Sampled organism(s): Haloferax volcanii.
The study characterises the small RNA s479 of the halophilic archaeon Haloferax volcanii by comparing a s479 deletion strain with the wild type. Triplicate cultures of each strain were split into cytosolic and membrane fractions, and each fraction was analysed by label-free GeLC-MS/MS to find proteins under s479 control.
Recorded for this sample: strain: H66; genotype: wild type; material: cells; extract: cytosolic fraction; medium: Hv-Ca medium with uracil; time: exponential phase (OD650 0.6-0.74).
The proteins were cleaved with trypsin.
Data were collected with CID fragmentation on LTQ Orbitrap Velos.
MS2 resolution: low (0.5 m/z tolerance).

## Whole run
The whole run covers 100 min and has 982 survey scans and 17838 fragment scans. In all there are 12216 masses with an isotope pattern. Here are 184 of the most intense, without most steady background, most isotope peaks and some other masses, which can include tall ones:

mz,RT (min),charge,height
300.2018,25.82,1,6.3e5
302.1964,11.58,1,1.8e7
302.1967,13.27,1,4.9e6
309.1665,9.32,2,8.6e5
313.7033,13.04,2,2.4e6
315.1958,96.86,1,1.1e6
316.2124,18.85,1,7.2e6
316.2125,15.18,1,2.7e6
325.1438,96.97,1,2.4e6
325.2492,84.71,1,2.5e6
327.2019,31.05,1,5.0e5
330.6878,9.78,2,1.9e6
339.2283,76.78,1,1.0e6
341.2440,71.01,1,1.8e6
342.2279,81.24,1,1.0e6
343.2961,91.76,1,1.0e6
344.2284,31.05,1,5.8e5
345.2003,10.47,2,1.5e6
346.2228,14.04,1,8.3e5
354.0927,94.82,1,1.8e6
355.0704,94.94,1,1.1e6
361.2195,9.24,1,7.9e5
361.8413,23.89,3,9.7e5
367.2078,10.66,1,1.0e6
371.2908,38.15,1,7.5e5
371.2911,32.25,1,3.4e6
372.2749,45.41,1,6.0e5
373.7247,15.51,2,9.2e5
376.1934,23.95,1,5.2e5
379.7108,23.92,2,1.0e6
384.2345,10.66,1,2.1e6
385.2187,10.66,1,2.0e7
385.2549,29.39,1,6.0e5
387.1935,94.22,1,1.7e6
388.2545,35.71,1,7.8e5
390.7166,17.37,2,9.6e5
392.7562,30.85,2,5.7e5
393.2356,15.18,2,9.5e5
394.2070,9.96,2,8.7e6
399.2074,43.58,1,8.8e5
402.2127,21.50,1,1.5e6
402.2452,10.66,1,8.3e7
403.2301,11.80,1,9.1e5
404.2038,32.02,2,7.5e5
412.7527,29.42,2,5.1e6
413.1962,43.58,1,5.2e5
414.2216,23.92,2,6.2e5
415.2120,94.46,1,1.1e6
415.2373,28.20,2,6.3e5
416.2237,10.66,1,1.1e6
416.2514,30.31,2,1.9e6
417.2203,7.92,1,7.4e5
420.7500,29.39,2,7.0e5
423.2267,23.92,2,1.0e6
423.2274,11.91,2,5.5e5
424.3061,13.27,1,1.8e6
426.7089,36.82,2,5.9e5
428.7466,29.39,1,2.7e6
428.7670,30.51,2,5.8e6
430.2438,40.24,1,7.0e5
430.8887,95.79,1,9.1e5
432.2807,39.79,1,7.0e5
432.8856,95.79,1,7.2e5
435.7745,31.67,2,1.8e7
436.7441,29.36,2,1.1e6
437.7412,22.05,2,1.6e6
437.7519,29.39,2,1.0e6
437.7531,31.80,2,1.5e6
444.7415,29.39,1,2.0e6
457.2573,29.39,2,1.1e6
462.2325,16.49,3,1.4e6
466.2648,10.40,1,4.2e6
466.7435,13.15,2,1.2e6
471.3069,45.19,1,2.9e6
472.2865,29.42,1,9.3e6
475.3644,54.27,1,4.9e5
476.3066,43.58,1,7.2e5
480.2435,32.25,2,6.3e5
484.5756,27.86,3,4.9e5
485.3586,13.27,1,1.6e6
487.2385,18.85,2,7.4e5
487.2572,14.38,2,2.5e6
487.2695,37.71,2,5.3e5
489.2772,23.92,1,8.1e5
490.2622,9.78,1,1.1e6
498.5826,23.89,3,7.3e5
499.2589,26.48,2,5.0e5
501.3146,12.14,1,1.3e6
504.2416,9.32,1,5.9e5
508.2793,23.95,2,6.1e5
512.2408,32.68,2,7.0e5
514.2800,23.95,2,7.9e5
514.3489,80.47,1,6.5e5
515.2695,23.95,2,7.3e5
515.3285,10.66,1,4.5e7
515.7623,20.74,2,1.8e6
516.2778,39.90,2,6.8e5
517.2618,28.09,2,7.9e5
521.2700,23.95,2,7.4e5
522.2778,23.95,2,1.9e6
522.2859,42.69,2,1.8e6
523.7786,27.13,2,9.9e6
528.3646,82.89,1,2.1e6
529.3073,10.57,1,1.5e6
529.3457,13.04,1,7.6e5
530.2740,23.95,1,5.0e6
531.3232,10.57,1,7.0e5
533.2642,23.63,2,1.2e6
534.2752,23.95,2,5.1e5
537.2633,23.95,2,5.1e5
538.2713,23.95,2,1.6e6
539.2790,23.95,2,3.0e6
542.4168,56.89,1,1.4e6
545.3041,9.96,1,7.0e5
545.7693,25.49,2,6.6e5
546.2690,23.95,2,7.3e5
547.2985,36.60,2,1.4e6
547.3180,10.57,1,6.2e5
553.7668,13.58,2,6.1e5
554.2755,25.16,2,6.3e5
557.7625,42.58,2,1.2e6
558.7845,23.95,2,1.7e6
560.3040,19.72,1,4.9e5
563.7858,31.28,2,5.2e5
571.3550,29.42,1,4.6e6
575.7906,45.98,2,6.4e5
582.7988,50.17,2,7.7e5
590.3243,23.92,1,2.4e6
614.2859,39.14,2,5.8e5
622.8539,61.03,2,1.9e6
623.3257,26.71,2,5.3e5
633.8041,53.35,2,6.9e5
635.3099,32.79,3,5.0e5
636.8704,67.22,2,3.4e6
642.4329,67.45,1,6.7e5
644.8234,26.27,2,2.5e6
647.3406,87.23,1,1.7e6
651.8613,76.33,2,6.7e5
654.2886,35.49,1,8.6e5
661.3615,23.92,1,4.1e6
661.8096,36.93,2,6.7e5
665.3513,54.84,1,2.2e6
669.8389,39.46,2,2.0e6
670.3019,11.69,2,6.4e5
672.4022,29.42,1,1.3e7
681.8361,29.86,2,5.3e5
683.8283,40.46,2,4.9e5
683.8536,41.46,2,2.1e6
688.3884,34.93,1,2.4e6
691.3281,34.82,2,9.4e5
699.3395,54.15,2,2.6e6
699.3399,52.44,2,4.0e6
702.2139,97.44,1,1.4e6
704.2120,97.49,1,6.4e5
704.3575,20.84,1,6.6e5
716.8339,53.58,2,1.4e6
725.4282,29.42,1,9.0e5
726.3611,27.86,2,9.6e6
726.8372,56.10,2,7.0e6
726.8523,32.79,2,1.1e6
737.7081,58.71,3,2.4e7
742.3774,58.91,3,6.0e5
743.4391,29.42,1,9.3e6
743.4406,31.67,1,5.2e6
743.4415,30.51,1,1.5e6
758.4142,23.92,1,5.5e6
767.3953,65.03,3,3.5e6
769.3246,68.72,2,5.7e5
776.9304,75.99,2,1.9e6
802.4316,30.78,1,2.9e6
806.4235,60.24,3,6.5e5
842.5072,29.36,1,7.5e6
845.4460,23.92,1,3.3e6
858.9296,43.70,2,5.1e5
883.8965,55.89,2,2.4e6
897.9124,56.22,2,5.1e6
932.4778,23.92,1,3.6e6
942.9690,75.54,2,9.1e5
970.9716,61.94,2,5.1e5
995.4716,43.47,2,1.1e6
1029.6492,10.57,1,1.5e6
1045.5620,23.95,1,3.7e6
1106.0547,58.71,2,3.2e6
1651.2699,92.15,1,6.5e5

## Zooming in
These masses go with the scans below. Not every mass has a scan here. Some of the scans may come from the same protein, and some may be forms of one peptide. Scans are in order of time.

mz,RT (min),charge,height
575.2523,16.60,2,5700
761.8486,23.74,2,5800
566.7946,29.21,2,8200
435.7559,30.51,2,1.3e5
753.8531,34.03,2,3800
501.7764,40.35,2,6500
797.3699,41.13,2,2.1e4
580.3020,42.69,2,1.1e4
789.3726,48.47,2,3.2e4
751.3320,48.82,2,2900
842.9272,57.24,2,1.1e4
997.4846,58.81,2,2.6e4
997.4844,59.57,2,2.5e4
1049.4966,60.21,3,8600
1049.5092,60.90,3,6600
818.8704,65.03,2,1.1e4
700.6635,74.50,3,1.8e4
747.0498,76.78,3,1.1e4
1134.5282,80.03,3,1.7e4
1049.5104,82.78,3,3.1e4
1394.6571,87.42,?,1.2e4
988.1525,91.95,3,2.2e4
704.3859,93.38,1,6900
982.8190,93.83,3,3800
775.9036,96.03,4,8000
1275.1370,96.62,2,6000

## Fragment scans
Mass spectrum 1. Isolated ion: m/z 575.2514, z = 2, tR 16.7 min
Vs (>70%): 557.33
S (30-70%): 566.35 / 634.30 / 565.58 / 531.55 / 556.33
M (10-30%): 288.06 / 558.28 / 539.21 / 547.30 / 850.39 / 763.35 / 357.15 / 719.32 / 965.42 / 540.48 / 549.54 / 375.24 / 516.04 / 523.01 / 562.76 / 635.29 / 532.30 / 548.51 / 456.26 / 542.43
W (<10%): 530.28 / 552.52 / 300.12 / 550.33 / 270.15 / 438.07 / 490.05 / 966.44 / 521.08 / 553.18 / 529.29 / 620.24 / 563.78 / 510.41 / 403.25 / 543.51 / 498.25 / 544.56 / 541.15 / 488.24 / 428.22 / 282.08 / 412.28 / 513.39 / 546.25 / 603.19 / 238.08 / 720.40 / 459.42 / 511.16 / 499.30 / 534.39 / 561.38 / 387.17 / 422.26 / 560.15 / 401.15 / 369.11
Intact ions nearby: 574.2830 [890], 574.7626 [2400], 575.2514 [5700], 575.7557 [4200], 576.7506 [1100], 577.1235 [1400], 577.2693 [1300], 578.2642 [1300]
Assignment: SPDSESGSLDR (confidence 90%)
Protein: Sugar ABC transporter permease (JK351_17910, A0A8T5CSJ9)
What each peak is: 282.08 is b3-18; 300.12 is b3; 369.11 is b4-18; 387.17 is b4; 403.25 is y3; 498.25 is b5-18; 516.04 is b5; 529.29 is y5-18; 530.28 is y5-17; 531.55 is y10(2+); 547.30 is y5; 566.35 is prec-18(2+); 603.19 is b6; 634.30 is y6; 635.29 is y6+i; 719.32 is a8; 763.35 is y7; 850.39 is y8; 965.42 is y9; 966.44 is y9+i

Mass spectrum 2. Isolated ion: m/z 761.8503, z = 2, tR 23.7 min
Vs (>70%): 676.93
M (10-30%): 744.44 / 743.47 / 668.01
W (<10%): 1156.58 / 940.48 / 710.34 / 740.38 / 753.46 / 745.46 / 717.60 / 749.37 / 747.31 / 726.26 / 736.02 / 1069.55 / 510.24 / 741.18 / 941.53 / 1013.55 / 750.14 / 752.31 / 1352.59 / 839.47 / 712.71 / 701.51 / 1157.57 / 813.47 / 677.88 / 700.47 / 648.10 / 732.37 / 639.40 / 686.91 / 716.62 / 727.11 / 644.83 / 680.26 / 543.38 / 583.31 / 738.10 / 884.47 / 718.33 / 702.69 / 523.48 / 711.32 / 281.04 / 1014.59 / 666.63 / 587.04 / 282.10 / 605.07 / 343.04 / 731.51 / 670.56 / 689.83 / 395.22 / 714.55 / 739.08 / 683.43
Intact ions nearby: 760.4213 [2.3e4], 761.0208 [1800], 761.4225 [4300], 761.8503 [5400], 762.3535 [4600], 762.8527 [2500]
Assignment: VAPVSETEAEDM(ox)TK (confidence 99%)
Protein: acetate--CoA ligase (ADP-forming) (JK351_10480, A0A8T5D1B7)
What each peak is: 510.24 is y4; 668.01 is y12-18(2+); 676.93 is y12(2+); 710.34 is y6; 711.32 is y6+i; 813.47 is b8; 839.47 is y7; 884.47 is b9; 940.48 is y8; 941.53 is y8+i; 1013.55 is b10; 1014.59 is b10+i; 1069.55 is y9; 1156.58 is y10; 1157.57 is y10+i; 1352.59 is y12

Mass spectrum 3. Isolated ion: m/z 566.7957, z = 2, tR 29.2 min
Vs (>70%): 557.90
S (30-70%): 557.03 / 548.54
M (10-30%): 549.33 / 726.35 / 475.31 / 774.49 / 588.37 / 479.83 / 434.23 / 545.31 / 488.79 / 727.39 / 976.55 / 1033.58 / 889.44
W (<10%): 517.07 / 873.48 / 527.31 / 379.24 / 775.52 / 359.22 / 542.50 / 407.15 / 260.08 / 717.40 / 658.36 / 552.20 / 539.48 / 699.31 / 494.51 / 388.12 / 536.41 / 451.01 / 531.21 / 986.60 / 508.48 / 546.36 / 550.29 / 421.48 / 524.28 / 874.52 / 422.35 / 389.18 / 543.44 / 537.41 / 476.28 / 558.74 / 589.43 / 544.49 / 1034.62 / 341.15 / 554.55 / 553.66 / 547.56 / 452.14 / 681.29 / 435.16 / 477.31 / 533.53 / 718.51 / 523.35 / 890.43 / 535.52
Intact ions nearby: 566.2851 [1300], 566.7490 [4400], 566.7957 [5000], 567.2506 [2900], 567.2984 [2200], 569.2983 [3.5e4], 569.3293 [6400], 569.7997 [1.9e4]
Assignment: VGSDGEISLQK (confidence 99%)
Protein: Lipoprotein (JK351_05785, A0A8T5CW27)
What each peak is: 341.15 is b4-18; 359.22 is b4; 475.31 is y4; 476.28 is y4+i; 479.83 is y9-18(2+); 488.79 is y9(2+); 527.31 is b6-18; 545.31 is b6; 546.36 is b6+i; 557.90 is prec-18(2+); 588.37 is y5; 589.43 is y5+i; 658.36 is b7; 774.49 is y7; 775.52 is y7+i; 889.44 is y8; 890.43 is y8+i; 976.55 is y9; 986.60 is b10; 1033.58 is y10; 1034.62 is y10+i

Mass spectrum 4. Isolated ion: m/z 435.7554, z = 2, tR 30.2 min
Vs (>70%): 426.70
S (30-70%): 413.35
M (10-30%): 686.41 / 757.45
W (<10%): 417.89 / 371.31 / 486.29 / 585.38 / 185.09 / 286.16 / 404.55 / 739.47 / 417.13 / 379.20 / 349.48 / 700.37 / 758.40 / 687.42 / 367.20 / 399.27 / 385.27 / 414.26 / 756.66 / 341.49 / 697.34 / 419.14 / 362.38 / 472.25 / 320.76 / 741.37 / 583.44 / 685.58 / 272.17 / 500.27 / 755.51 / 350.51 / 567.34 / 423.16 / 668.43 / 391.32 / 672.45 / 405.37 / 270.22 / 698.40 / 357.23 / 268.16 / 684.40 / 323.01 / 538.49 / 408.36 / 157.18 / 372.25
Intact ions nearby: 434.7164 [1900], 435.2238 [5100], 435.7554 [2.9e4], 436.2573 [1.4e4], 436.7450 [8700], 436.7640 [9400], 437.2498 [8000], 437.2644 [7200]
Assignment: AVLSDPLR (confidence 55%); or other (confidence 45%)
Protein: FAD-dependent oxidoreductase (JK351_13860, A0A8T5CDP8), if the peptide is right
What each peak is: 367.20 is y3-18; 371.31 is b4; 372.25 is b4+i; 385.27 is y3; 426.70 is prec-18(2+); 486.29 is b5; 700.37 is y6

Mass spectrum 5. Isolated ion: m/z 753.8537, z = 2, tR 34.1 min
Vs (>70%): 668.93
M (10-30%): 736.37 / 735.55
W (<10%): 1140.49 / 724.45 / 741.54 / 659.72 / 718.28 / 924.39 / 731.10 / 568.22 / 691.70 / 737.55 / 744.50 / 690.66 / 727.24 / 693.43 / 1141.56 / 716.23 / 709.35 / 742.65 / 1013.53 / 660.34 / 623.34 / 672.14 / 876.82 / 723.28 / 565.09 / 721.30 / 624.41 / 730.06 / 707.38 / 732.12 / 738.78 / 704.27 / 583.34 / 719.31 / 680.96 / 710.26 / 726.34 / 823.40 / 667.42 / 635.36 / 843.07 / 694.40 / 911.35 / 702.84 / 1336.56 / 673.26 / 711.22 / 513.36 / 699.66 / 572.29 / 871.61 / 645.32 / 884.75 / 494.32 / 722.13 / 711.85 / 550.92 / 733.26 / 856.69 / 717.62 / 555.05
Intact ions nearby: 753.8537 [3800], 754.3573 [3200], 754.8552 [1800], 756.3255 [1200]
Relative to scan 2, the neutral mass is about 15.99 Da lighter. Shared peaks include that scan's b10. Shifted by that mass, divided by the ion's charge: that scan's y8 to 924.39, y10 to 1140.49, y12(2+) to 668.93.
Assignment: VAPVSETEAEDMTK (confidence 99%)
Protein: acetate--CoA ligase (ADP-forming) (JK351_10480, A0A8T5D1B7)
What each peak is: 583.34 is b6; 623.34 is y5; 668.93 is y12(2+); 924.39 is y8; 1013.53 is b10; 1140.49 is y10; 1141.56 is y10+i

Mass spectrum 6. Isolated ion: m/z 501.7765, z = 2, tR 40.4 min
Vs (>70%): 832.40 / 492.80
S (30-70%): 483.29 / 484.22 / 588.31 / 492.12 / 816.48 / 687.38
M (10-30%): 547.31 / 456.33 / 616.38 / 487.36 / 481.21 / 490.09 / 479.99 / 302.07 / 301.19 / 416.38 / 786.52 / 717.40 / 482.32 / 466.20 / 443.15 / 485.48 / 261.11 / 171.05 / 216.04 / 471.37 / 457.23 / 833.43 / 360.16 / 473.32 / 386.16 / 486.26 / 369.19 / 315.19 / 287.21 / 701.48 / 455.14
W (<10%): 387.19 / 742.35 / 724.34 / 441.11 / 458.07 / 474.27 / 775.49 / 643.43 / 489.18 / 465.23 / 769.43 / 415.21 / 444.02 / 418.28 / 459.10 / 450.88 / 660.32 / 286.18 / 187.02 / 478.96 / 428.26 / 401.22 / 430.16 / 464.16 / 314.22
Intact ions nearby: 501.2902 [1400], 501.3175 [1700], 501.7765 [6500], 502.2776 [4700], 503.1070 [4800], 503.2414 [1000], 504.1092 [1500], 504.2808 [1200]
Assignment: AVDGLEALSK (confidence 99%)
Protein: acetate--CoA ligase (ADP-forming) (JK351_10480, A0A8T5D1B7)
What each peak is: 171.05 is b2; 286.18 is b3; 315.19 is a4; 401.22 is y4-17; 418.28 is y4; 428.26 is a5; 456.33 is b5; 492.80 is prec-18(2+); 547.31 is y5; 660.32 is y6; 717.40 is y7; 769.43 is b8; 832.40 is y8; 833.43 is y8+i

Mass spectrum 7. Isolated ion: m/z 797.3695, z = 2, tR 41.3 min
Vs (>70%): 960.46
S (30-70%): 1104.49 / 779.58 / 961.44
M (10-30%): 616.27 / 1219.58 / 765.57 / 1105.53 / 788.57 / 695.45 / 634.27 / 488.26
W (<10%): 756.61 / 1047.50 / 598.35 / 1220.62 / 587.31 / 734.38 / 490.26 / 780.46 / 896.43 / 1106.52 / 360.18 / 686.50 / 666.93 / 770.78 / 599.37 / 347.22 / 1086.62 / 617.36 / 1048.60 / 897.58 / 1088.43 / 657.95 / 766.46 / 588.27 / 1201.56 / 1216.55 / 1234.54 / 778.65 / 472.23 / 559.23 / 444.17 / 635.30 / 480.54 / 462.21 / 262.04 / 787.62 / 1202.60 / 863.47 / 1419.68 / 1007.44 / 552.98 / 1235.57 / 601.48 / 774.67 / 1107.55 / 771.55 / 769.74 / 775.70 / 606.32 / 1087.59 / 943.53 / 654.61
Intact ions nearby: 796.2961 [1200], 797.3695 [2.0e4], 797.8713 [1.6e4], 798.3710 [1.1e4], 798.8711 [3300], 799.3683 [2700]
Assignment: GFGLDGSPEM(ox)VQNAR (confidence 99%)
Protein: Class I SAM-dependent methyltransferase (JK351_06460, A0A8T5C9S0)
What each peak is: 262.04 is b3; 347.22 is a4; 360.18 is y3; 462.21 is a5; 472.23 is b5-18; 488.26 is y4; 490.26 is b5; 587.31 is y5; 588.27 is y5+i; 606.32 is a7; 616.27 is b7-18; 617.36 is b7-18+i; 634.27 is b7; 635.30 is b7+i; 666.93 is y12(2+); 695.45 is y13(2+); 734.38 is y6; 788.57 is prec-18(2+); 863.47 is y7; 943.53 is y8-17; 960.46 is y8; 961.44 is y8+i; 1007.44 is b10; 1047.50 is y9; 1048.60 is y9+i; 1088.43 is b11-18; 1104.49 is y10; 1105.53 is y10+i; 1106.52 is b11; 1107.55 is b11+i; 1201.56 is y11-18; 1216.55 is b12-18; 1219.58 is y11; 1220.62 is y11+i; 1234.54 is b12; 1235.57 is b12+i; 1419.68 is b14

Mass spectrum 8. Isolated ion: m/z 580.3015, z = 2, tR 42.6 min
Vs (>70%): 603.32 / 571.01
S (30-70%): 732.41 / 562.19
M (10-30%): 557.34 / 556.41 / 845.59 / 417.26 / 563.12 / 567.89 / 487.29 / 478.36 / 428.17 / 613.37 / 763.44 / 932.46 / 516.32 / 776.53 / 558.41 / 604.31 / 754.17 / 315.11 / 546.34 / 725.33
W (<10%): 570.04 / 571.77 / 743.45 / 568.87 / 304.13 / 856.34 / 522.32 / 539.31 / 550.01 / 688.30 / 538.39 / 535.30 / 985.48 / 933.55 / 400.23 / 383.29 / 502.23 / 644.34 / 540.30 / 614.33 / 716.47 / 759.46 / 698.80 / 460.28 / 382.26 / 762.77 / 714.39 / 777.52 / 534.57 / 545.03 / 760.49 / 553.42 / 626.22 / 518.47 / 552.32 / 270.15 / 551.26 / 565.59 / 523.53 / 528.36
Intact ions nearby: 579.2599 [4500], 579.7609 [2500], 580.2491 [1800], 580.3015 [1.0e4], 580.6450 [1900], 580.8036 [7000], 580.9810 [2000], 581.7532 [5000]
Assignment: ADQLESVIER (confidence 99%)
Protein: Acyl-CoA thioesterase (JK351_09265, A0A8T5D032)
What each peak is: 304.13 is y2; 315.11 is b3; 417.26 is y3; 428.17 is b4; 487.29 is y8(2+); 516.32 is y4; 539.31 is b5-18; 557.34 is b5; 558.41 is b5+i; 571.01 is prec-18(2+); 603.32 is y5; 604.31 is y5+i; 626.22 is b6-18; 644.34 is b6; 714.39 is y6-18; 725.33 is b7-18; 732.41 is y6; 743.45 is b7; 845.59 is y7; 856.34 is b8; 985.48 is b9

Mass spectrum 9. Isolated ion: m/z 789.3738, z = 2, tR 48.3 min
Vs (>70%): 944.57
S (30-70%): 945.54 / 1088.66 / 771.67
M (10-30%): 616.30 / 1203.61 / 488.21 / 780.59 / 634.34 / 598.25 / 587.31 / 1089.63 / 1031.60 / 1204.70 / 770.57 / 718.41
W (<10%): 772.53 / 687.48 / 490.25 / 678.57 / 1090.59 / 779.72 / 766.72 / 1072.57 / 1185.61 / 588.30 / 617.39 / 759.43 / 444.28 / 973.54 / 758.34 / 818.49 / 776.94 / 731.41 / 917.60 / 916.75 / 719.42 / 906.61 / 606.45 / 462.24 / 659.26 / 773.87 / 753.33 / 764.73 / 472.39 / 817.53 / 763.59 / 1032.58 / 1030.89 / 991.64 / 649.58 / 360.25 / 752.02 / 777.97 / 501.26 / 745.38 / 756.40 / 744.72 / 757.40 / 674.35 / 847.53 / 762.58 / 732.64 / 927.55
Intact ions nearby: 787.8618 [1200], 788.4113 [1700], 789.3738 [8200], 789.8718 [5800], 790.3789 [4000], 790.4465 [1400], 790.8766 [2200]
Against scan 7, the neutral mass is about 15.99 Da lighter. The peaks in common include scan 7's b5, b7, y3, y4 and y5. Shifted by that mass: that scan's b11 to 1090.59, y6 to 718.41, y7 to 847.53, y8 to 944.57, y9 to 1031.60.
Assignment: GFGLDGSPEMVQNAR (confidence 99%)
Protein: Class I SAM-dependent methyltransferase (JK351_06460, A0A8T5C9S0)
What each peak is: 360.25 is y3; 462.24 is a5; 488.21 is y4; 490.25 is b5; 587.31 is y5; 588.30 is y5+i; 616.30 is b7-18; 617.39 is b7-18+i; 634.34 is b7; 718.41 is y6; 719.42 is y6+i; 731.41 is b8; 780.59 is prec-18(2+); 847.53 is y7; 927.55 is y8-17; 944.57 is y8; 945.54 is y8+i; 973.54 is b10-18; 1031.60 is y9; 1032.58 is y9+i; 1072.57 is b11-18; 1088.66 is y10; 1089.63 is y10+i; 1090.59 is b11; 1185.61 is y11-18; 1203.61 is y11; 1204.70 is y11+i

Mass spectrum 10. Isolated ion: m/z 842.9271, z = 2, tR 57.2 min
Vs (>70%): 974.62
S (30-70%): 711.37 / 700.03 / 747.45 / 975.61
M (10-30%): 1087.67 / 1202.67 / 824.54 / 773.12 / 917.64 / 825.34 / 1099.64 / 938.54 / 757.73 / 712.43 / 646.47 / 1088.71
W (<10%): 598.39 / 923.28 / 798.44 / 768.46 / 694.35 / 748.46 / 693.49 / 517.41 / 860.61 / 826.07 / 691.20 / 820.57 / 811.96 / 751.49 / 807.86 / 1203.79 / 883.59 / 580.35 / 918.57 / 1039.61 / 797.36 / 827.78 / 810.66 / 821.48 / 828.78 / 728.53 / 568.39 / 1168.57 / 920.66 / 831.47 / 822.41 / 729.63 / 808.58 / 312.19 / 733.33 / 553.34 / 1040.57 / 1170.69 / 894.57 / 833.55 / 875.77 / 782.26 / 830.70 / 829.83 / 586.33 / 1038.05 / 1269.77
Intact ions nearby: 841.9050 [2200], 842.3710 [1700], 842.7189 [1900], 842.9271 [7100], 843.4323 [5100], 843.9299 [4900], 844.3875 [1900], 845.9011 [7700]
Assignment: GNDPVDIGGITETIQR (confidence 99%)
Protein: acetate--CoA ligase (ADP-forming) (JK351_10480, A0A8T5D1B7)
What each peak is: 517.41 is y4; 580.35 is b6-18; 598.39 is b6; 646.47 is y5; 693.49 is b7-18; 694.35 is b7-17; 700.03 is y13(2+); 711.37 is b7; 712.43 is b7+i; 747.45 is y6; 748.46 is y6+i; 751.49 is b8-17; 757.73 is y14(2+); 768.46 is b8; 860.61 is y7; 917.64 is y8; 918.57 is y8+i; 938.54 is b10; 974.62 is y9; 975.61 is y9+i; 1039.61 is b11; 1040.57 is b11+i; 1087.67 is y10; 1088.71 is y10+i; 1168.57 is b12; 1202.67 is y11; 1203.79 is y11+i; 1269.77 is b13

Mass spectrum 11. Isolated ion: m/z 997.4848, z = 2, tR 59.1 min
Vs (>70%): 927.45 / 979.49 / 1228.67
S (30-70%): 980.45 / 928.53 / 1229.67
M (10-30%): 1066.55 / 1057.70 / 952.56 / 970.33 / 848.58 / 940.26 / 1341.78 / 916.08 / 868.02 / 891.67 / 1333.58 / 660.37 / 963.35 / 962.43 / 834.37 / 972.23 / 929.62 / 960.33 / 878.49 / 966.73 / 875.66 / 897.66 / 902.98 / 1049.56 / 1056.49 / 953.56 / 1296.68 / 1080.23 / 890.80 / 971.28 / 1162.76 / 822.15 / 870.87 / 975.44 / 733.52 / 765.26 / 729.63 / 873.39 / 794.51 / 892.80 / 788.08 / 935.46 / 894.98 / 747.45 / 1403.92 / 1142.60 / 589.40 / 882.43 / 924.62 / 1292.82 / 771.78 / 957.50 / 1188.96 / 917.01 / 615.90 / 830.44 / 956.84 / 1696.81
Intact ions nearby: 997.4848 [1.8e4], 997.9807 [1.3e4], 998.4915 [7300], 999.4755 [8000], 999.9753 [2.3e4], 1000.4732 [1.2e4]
Assignment: TSFQSTLGDEPGIAEELAK via the M+1 peak (confidence 90%)
Protein: Type 2 DNA topoisomerase 6 subunit B (top6B, A0A8T5C032)
What each peak is: 589.40 is y5; 660.37 is y6; 747.45 is b7-18; 794.51 is a8; 830.44 is y8; 902.98 is y17(2+); 927.45 is y9; 928.53 is y9+i; 1049.56 is b10-17; 1056.49 is y10; 1066.55 is b10; 1228.67 is y12; 1229.67 is y12+i; 1333.58 is b13; 1341.78 is y13

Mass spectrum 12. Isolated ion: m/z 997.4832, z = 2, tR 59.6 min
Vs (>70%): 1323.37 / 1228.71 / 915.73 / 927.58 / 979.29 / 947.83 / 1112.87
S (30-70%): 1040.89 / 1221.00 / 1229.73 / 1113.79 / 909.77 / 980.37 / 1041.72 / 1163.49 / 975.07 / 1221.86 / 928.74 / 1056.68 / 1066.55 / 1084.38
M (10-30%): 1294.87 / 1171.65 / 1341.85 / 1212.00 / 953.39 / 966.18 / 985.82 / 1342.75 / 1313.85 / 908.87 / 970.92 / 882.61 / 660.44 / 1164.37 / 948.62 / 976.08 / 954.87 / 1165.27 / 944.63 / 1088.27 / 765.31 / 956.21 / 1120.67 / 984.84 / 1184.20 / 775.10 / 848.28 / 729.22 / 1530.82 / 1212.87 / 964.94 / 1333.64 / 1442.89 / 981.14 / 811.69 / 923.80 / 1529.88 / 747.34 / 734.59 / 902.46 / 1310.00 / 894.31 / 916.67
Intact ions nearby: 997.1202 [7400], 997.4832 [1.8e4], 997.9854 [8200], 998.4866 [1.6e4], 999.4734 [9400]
Assignment: TSFQSTLGDEPGIAEELAK via the M+1 peak (confidence 90%)
Protein: Type 2 DNA topoisomerase 6 subunit B (top6B, A0A8T5C032)
What each peak is: 660.44 is y6; 927.58 is y9; 928.74 is y9+i; 1056.68 is y10; 1066.55 is b10; 1163.49 is b11; 1164.37 is b11+i; 1171.65 is y11; 1228.71 is y12; 1229.73 is y12+i; 1333.64 is b13; 1341.85 is y13; 1342.75 is y13+i; 1442.89 is y14; 1529.88 is y15; 1530.82 is y15+i

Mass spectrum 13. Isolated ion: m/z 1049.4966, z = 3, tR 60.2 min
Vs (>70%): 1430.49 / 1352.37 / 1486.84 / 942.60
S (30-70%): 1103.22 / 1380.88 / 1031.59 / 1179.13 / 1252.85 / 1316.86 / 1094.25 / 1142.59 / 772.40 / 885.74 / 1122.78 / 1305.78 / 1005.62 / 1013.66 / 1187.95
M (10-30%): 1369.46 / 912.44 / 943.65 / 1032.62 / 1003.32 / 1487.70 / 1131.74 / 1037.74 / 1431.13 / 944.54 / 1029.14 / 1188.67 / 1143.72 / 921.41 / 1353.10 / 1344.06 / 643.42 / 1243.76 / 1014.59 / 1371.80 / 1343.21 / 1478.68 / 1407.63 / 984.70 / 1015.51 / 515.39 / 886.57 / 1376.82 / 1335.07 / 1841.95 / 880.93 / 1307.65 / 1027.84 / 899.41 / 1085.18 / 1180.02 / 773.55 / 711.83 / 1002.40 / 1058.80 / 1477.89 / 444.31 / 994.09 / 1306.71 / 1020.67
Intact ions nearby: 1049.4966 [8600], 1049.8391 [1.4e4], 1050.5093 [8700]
Assignment: TDAGAQAASSHTGTIAGSDAAYEAGLEQAGVIR (confidence 90%)
Protein: acetate--CoA ligase (ADP-forming) (JK351_10480, A0A8T5D1B7)
What each peak is: 444.31 is y4; 515.39 is y5; 643.42 is y6; 772.40 is y7; 773.55 is y7+i; 885.74 is y8; 886.57 is y8+i; 912.44 is b21-18(2+); 921.41 is b21(2+); 942.60 is y9; 943.65 is y9+i; 994.09 is b22-18(2+); 1003.32 is b22(2+); 1013.66 is y10; 1014.59 is y10+i; 1058.80 is b23-18(2+); 1094.25 is b24-18(2+); 1103.22 is b24(2+); 1122.78 is b25-18(2+); 1131.74 is b25(2+); 1142.59 is y11; 1143.72 is y11+i; 1187.95 is y24(2+) or b26(2+); 1243.76 is b27-18(2+); 1252.85 is b27(2+); 1305.78 is y12; 1306.71 is y12+i; 1307.65 is b28-18(2+); 1316.86 is b28(2+); 1343.21 is b29-18(2+); 1352.37 is b29(2+); 1371.80 is b30-18(2+); 1376.82 is y13; 1380.88 is b30(2+); 1430.49 is y30(2+) or b31(2+); 1477.89 is b32-18(2+); 1486.84 is b32(2+); 1841.95 is b21

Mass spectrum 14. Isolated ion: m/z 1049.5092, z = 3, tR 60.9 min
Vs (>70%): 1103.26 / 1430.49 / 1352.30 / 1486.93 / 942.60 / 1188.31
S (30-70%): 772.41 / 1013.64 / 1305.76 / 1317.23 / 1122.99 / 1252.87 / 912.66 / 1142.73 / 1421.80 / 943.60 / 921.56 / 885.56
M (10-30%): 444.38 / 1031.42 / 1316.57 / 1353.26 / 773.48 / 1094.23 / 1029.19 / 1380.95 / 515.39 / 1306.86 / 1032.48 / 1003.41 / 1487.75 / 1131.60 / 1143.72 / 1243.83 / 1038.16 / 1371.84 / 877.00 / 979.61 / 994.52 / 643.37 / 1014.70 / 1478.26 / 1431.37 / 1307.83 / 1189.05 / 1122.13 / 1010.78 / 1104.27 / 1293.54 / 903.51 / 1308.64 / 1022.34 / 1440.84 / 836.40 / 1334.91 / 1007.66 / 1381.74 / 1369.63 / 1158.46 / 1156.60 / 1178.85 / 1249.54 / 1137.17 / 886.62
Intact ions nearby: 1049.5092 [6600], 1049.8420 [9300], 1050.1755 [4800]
Same precursor as scan 13. Recurring here: that scan's y5, y6, y7, y8, y9, y10, y11 and y12.
Assignment: TDAGAQAASSHTGTIAGSDAAYEAGLEQAGVIR (confidence 99%)
Protein: acetate--CoA ligase (ADP-forming) (JK351_10480, A0A8T5D1B7)
What each peak is: 444.38 is y4; 515.39 is y5; 643.37 is y6; 772.41 is y7; 877.00 is b20-18(2+); 885.56 is y8; 886.62 is y8+i; 912.66 is b21-18(2+); 921.56 is b21(2+); 942.60 is y9; 943.60 is y9+i; 1013.64 is y10; 1014.70 is y10+i; 1094.23 is b24-18(2+); 1103.26 is b24(2+); 1131.60 is b25(2+); 1142.73 is y11; 1143.72 is y11+i; 1188.31 is b26(2+); 1243.83 is b27-18(2+); 1252.87 is b27(2+); 1305.76 is y12; 1306.86 is y12+i; 1316.57 is b28(2+); 1352.30 is b29(2+); 1369.63 is b15; 1371.84 is b30-18(2+); 1380.95 is b30(2+); 1430.49 is y30(2+) or b31(2+); 1440.84 is b16; 1486.93 is b32(2+)

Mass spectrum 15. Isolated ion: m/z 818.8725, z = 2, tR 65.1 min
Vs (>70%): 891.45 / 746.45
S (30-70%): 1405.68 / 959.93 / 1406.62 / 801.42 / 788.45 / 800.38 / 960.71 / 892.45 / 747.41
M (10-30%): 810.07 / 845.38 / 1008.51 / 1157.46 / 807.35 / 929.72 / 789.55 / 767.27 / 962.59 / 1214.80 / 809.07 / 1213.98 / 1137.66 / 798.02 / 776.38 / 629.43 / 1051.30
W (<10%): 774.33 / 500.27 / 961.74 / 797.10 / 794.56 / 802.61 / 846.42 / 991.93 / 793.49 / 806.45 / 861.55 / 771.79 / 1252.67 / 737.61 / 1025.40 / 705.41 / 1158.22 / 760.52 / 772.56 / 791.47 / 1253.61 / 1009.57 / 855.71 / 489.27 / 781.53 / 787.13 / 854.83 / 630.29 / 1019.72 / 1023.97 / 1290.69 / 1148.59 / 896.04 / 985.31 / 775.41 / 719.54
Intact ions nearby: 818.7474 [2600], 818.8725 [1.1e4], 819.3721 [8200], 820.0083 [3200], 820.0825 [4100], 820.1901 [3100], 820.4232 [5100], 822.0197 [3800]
Assignment: (ac)-SVRDEFDAWAADGR (confidence 99%)
Protein: Class I SAM-dependent methyltransferase (JK351_06460, A0A8T5C9S0)
What each peak is: 489.27 is y5; 500.27 is b4; 629.43 is b5; 746.45 is y7; 747.41 is y7+i; 776.38 is b6; 810.07 is prec-18(2+); 861.55 is y8; 891.45 is b7; 892.45 is b7+i; 962.59 is b8; 1008.51 is y9; 1009.57 is y9+i; 1137.66 is y10; 1148.59 is b9; 1252.67 is y11; 1253.61 is y11+i; 1290.69 is b11; 1405.68 is b12; 1406.62 is b12+i

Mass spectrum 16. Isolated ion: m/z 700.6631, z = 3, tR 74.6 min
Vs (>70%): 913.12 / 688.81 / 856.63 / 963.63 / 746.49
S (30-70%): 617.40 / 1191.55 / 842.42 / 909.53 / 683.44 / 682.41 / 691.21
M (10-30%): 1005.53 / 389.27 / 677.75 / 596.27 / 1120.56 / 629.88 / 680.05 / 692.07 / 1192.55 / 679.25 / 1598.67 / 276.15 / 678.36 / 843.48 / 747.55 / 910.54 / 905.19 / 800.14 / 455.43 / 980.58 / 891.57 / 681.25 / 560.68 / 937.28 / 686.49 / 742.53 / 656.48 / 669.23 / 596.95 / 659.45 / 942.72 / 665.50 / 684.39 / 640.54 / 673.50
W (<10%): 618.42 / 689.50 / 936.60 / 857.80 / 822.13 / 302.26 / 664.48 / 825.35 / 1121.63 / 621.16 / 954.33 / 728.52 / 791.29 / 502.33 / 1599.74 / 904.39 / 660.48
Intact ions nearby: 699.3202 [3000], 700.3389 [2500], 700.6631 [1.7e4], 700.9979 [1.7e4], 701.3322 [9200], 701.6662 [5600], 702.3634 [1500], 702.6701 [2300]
Assignment: VGVENEDVYDAYEDLITR (confidence 99%)
Protein: acetate--CoA ligase (ADP-forming) (JK351_10480, A0A8T5D1B7)
What each peak is: 276.15 is y2; 389.27 is y3; 455.43 is y7(2+); 502.33 is y4; 560.68 is b10(2+); 596.27 is b11(2+); 617.40 is y5; 618.42 is y5+i; 629.88 is y10(2+); 677.75 is b12(2+); 679.25 is y11(2+); 742.53 is b13(2+); 746.49 is y6; 747.55 is y6+i; 800.14 is b14(2+); 825.35 is b8-17; 842.42 is b8; 843.48 is b8+i; 856.63 is b15(2+); 891.57 is y7-18; 909.53 is y7; 910.54 is y7+i; 913.12 is b16(2+); 963.63 is b17(2+); 980.58 is y8; 1005.53 is b9; 1120.56 is b10; 1121.63 is b10+i; 1191.55 is b11; 1192.55 is b11+i; 1598.67 is b14; 1599.74 is b14+i

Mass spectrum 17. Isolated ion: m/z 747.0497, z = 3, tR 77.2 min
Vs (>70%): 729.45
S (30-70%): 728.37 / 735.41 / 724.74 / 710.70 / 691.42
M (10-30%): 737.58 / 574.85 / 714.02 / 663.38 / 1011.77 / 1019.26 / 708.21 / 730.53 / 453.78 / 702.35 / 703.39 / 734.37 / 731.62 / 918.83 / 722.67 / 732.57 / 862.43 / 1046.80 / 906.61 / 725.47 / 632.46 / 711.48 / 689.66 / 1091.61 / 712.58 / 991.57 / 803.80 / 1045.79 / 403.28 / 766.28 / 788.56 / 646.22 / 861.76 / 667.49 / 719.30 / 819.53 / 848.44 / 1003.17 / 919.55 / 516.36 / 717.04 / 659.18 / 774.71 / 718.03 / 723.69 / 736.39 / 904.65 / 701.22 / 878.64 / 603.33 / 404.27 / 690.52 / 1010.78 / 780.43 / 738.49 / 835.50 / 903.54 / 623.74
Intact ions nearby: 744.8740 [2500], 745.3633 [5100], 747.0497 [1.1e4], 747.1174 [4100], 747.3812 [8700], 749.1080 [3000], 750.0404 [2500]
Assignment: unassigned

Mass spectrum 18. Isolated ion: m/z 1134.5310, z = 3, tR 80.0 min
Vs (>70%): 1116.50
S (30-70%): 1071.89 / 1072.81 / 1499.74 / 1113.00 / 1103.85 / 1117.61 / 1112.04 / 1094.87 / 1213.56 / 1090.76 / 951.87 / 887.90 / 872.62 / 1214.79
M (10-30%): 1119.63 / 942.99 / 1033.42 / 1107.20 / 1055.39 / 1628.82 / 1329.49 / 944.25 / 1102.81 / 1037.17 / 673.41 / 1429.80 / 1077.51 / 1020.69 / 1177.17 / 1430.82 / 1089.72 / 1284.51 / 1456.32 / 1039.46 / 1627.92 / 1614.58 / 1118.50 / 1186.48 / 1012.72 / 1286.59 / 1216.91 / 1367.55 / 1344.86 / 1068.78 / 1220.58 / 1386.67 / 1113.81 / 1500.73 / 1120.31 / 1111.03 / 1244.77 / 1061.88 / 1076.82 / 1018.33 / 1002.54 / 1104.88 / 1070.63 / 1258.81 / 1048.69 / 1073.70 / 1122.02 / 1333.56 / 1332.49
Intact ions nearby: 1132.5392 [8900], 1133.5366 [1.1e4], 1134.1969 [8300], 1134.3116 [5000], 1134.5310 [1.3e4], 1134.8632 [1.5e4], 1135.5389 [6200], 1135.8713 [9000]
Assignment: EAVDNALDATEEAGIQPDIYVEIAEAGDYYR via the M+1 peak (confidence 45%); or other (confidence 55%)
Protein: Type 2 DNA topoisomerase 6 subunit B (top6B, A0A8T5C032), if the peptide is right
What each peak is: 673.41 is y5; 887.90 is y15(2+); 944.25 is y8; 951.87 is y16(2+); 1039.46 is y9-18; 1071.89 is y19(2+); 1186.48 is y10; 1329.49 is b13; 1344.86 is y24(2+); 1386.67 is b14; 1499.74 is b15; 1500.73 is b15+i

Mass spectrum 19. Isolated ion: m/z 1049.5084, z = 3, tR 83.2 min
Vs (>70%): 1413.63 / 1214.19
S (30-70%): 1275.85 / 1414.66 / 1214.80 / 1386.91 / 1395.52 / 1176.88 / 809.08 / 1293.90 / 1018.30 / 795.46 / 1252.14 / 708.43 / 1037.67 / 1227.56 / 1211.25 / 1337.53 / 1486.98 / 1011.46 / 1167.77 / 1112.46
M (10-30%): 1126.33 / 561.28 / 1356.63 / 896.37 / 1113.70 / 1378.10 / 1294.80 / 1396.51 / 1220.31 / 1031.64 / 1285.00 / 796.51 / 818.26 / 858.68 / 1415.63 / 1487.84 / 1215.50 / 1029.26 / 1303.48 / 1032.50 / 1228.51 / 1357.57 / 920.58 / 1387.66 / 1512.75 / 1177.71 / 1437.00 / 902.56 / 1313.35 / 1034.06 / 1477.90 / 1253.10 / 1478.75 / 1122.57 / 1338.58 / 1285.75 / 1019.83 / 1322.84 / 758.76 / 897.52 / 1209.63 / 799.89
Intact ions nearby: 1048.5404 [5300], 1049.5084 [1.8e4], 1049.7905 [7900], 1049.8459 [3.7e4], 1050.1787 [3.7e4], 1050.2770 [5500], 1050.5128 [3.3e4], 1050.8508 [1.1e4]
Assignment: IAHGELVTVVENAAETVGEDTDTSFGETVR (confidence 99%)
Protein: Type 2 DNA topoisomerase 6 subunit B (top6B, A0A8T5C032)
What each peak is: 561.28 is y5; 708.43 is y6; 795.46 is y7; 796.51 is y7+i; 809.08 is b16-18(2+); 818.26 is b16(2+); 858.68 is b17-18(2+); 896.37 is y8; 897.52 is y8+i; 902.56 is b9-18; 920.58 is b9; 1011.46 is y9; 1018.30 is b20(2+); 1112.46 is y10; 1126.33 is b22(2+); 1167.77 is b23-18(2+); 1176.88 is b23(2+); 1211.25 is b24-18(2+); 1214.19 is y23(2+); 1220.31 is b24(2+); 1227.56 is y11; 1228.51 is y11+i; 1293.90 is b25(2+); 1313.35 is b26-18(2+); 1356.63 is y12; 1357.57 is y12+i; 1386.91 is b27(2+); 1413.63 is y13; 1414.66 is y13+i; 1477.90 is b29-18(2+); 1486.98 is b29(2+); 1512.75 is y14

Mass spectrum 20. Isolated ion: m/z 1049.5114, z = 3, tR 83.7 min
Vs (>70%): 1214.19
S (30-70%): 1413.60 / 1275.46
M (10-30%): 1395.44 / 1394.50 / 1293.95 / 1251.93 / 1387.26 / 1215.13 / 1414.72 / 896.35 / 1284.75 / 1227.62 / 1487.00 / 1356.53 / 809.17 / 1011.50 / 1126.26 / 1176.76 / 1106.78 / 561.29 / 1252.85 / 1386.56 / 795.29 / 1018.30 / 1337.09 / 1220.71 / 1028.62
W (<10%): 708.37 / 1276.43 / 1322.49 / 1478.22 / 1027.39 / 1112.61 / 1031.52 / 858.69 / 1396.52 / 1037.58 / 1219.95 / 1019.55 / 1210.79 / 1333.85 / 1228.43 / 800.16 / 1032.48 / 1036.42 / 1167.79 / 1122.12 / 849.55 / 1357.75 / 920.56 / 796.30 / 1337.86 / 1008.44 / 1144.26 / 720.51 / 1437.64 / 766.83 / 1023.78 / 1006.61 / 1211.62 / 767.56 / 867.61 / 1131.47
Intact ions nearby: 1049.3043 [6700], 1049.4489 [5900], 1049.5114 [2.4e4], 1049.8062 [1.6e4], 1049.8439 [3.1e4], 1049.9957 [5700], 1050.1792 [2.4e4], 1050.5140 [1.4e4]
Same precursor as scan 19 and at about the same time. Recurring here: that scan's y7, y8, y9, y10, y11, y12, y13 and y23(2+).
Assignment: IAHGELVTVVENAAETVGEDTDTSFGETVR (confidence 99%)
Protein: Type 2 DNA topoisomerase 6 subunit B (top6B, A0A8T5C032)
What each peak is: 561.29 is y5; 708.37 is y6; 720.51 is b7; 767.56 is b15(2+); 795.29 is y7; 796.30 is y7+i; 867.61 is b17(2+); 896.35 is y8; 920.56 is b9; 1011.50 is y9; 1018.30 is b20(2+); 1112.61 is y10; 1126.26 is b22(2+); 1176.76 is b23(2+); 1214.19 is y23(2+); 1219.95 is b24(2+); 1227.62 is y11; 1228.43 is y11+i; 1284.75 is b25-18(2+); 1293.95 is b25(2+); 1322.49 is b26(2+); 1333.85 is b13; 1356.53 is y12; 1413.60 is y13; 1414.72 is y13+i; 1487.00 is b29(2+)

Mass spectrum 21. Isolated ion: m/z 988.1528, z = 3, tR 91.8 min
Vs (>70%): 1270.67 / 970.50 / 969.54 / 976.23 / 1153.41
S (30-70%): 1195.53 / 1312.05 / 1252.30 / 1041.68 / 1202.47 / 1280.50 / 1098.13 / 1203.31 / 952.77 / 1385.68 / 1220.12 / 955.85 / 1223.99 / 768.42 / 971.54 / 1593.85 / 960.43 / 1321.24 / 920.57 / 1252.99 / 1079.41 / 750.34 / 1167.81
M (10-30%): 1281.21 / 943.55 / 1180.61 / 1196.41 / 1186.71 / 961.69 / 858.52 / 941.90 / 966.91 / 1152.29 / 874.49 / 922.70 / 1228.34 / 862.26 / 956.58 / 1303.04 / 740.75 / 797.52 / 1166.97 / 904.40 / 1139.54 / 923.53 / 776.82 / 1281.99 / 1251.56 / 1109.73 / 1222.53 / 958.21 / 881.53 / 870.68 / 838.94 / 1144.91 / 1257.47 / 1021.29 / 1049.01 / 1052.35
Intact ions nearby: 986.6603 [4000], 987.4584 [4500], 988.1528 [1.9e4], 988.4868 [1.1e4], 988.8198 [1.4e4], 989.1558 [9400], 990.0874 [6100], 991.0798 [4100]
Assignment: DPQFGPLM(ox)M(ox)FGLGGIFVEILEDTTFR (confidence 90%)
Protein: acetate--CoA ligase (ADP-forming) (JK351_10480, A0A8T5D1B7)
What each peak is: 740.75 is b14(2+); 768.42 is y6; 797.52 is b15(2+); 881.53 is y7; 920.57 is b17(2+); 1041.68 is b19(2+); 1098.13 is b20(2+); 1220.12 is b22(2+); 1222.53 is y10; 1270.67 is b23(2+); 1312.05 is y23(2+) or b24-18(2+); 1321.24 is b24(2+); 1385.68 is b25-18(2+); 1593.85 is b15

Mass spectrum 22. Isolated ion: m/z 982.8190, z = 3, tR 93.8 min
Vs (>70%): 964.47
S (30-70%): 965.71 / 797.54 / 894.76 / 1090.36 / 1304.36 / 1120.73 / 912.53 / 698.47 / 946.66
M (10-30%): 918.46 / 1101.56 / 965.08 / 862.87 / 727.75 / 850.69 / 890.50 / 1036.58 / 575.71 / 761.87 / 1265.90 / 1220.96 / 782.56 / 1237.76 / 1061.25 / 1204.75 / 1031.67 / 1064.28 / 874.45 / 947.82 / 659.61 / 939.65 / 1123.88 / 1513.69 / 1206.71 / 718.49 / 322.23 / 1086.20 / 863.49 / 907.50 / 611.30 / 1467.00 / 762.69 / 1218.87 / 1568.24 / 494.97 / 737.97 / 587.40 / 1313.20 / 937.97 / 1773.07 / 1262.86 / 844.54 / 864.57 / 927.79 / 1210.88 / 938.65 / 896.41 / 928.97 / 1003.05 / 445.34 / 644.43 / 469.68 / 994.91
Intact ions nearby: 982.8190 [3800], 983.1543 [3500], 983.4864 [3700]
Assignment: DPQFGPLMM(ox)FGLGGIFVEILEDTTFR (confidence 30%); or DPQFGPLM(ox)MFGLGGIFVEILEDTTFR (confidence 30%); or other (confidence 40%)
Protein: acetate--CoA ligase (ADP-forming) (JK351_10480, A0A8T5D1B7), if the peptide is right
What each peak is, taking the likeliest candidate: 322.23 is y2; 862.87 is b16(2+); 912.53 is b17(2+); 1090.36 is b20(2+); 1262.86 is b23(2+); 1313.20 is b24(2+)

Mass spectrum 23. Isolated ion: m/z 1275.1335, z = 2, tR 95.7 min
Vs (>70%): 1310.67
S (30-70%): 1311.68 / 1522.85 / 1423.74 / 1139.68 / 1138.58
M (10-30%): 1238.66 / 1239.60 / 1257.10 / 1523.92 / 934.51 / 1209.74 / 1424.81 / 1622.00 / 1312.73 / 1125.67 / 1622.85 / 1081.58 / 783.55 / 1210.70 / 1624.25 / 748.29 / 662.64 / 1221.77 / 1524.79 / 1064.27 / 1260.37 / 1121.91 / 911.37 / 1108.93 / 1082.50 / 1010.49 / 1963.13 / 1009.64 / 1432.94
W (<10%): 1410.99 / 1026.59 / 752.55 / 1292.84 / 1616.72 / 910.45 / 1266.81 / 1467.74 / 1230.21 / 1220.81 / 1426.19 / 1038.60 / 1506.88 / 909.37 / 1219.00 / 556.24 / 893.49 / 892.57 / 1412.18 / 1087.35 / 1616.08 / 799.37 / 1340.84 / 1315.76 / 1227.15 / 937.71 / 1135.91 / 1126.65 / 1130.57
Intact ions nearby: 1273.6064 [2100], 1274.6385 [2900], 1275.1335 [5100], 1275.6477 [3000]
Assignment: SAGEAGIQNVVVITAGFGETGSEGAAR via the M+1 peak (confidence 85%); or other (confidence 15%)
Protein: acetate--CoA ligase (ADP-forming) (JK351_10480, A0A8T5D1B7)
What each peak is: 748.29 is y8; 910.45 is b10-17; 934.51 is y10; 1009.64 is b11-17; 1026.59 is b11; 1038.60 is y21(2+); 1081.58 is y11; 1082.50 is y11+i; 1125.67 is b12; 1126.65 is b12+i; 1138.58 is y12; 1209.74 is y13; 1210.70 is y13+i; 1220.81 is b13-18; 1221.77 is b13-17; 1238.66 is b13; 1239.60 is b13+i; 1310.67 is y14; 1311.68 is y14+i; 1423.74 is y15; 1424.81 is y15+i; 1467.74 is b16; 1522.85 is y16; 1523.92 is y16+i; 1622.00 is y17; 1622.85 is y17+i; 1963.13 is y20

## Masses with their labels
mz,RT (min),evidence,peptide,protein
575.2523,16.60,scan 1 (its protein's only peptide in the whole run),SPDSESGSLDR,Sugar ABC transporter permease (A0A8T5CSJ9) (rests on one peptide)
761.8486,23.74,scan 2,VAPVSETEAEDM(ox)TK,acetate--CoA ligase (ADP-forming) (A0A8T5D1B7)
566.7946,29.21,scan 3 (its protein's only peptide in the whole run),VGSDGEISLQK,Lipoprotein (A0A8T5CW27) (rests on one peptide)
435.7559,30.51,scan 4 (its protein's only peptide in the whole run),AVLSDPLR (uncertain),"FAD-dependent oxidoreductase (A0A8T5CDP8), if the peptide is right (rests on one peptide)"
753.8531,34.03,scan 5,VAPVSETEAEDMTK,acetate--CoA ligase (ADP-forming) (A0A8T5D1B7)
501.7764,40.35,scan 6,AVDGLEALSK,acetate--CoA ligase (ADP-forming) (A0A8T5D1B7)
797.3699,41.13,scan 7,GFGLDGSPEM(ox)VQNAR,Class I SAM-dependent methyltransferase (A0A8T5C9S0)
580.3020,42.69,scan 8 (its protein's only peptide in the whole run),ADQLESVIER,Acyl-CoA thioesterase (A0A8T5D032) (rests on one peptide)
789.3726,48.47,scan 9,GFGLDGSPEMVQNAR,Class I SAM-dependent methyltransferase (A0A8T5C9S0)
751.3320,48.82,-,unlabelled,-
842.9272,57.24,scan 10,GNDPVDIGGITETIQR,acetate--CoA ligase (ADP-forming) (A0A8T5D1B7)
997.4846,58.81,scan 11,TSFQSTLGDEPGIAEELAK via the M+1 peak,top6B
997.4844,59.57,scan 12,TSFQSTLGDEPGIAEELAK via the M+1 peak,top6B
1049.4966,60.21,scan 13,TDAGAQAASSHTGTIAGSDAAYEAGLEQAGVIR,acetate--CoA ligase (ADP-forming) (A0A8T5D1B7)
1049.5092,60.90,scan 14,TDAGAQAASSHTGTIAGSDAAYEAGLEQAGVIR,acetate--CoA ligase (ADP-forming) (A0A8T5D1B7)
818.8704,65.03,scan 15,(ac)-SVRDEFDAWAADGR,Class I SAM-dependent methyltransferase (A0A8T5C9S0)
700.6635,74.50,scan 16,VGVENEDVYDAYEDLITR,acetate--CoA ligase (ADP-forming) (A0A8T5D1B7)
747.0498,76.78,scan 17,unlabelled,-
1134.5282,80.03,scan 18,EAVDNALDATEEAGIQPDIYVEIAEAGDYYR via the M+1 peak (only a guess),"top6B, if the peptide is right"
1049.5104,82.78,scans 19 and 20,IAHGELVTVVENAAETVGEDTDTSFGETVR,top6B
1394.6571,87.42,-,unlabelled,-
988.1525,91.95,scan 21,DPQFGPLM(ox)M(ox)FGLGGIFVEILEDTTFR,acetate--CoA ligase (ADP-forming) (A0A8T5D1B7)
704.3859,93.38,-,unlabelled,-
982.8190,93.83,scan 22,DPQFGPLMM(ox)FGLGGIFVEILEDTTFR (only a guess),"acetate--CoA ligase (ADP-forming) (A0A8T5D1B7), if the peptide is right"
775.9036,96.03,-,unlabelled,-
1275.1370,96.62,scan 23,SAGEAGIQNVVVITAGFGETGSEGAAR via the M+1 peak,acetate--CoA ligase (ADP-forming) (A0A8T5D1B7)

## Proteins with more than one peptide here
- Scans 2, 5, 6, 10, 13, 14, 16, 21 and 23: 7 peptides of acetate--CoA ligase (ADP-forming) (JK351_10480, A0A8T5D1B7). These scans cover residues 83-109, 241-273, 435-444, 539-556, 590-629 and 642-657 of its 697 residues. Scan 22 may belong here too.
- Scans 7, 9 and 15: 2 peptides of Class I SAM-dependent methyltransferase (JK351_06460, A0A8T5C9S0). These scans cover residues 2-15 and 65-79 of its 226 residues.
- Scans 11, 12, 19 and 20: 2 peptides of Type 2 DNA topoisomerase 6 subunit B (top6B, A0A8T5C032). These scans cover residues 2-20 and 343-372 of its 798 residues. Scan 18 may belong here too.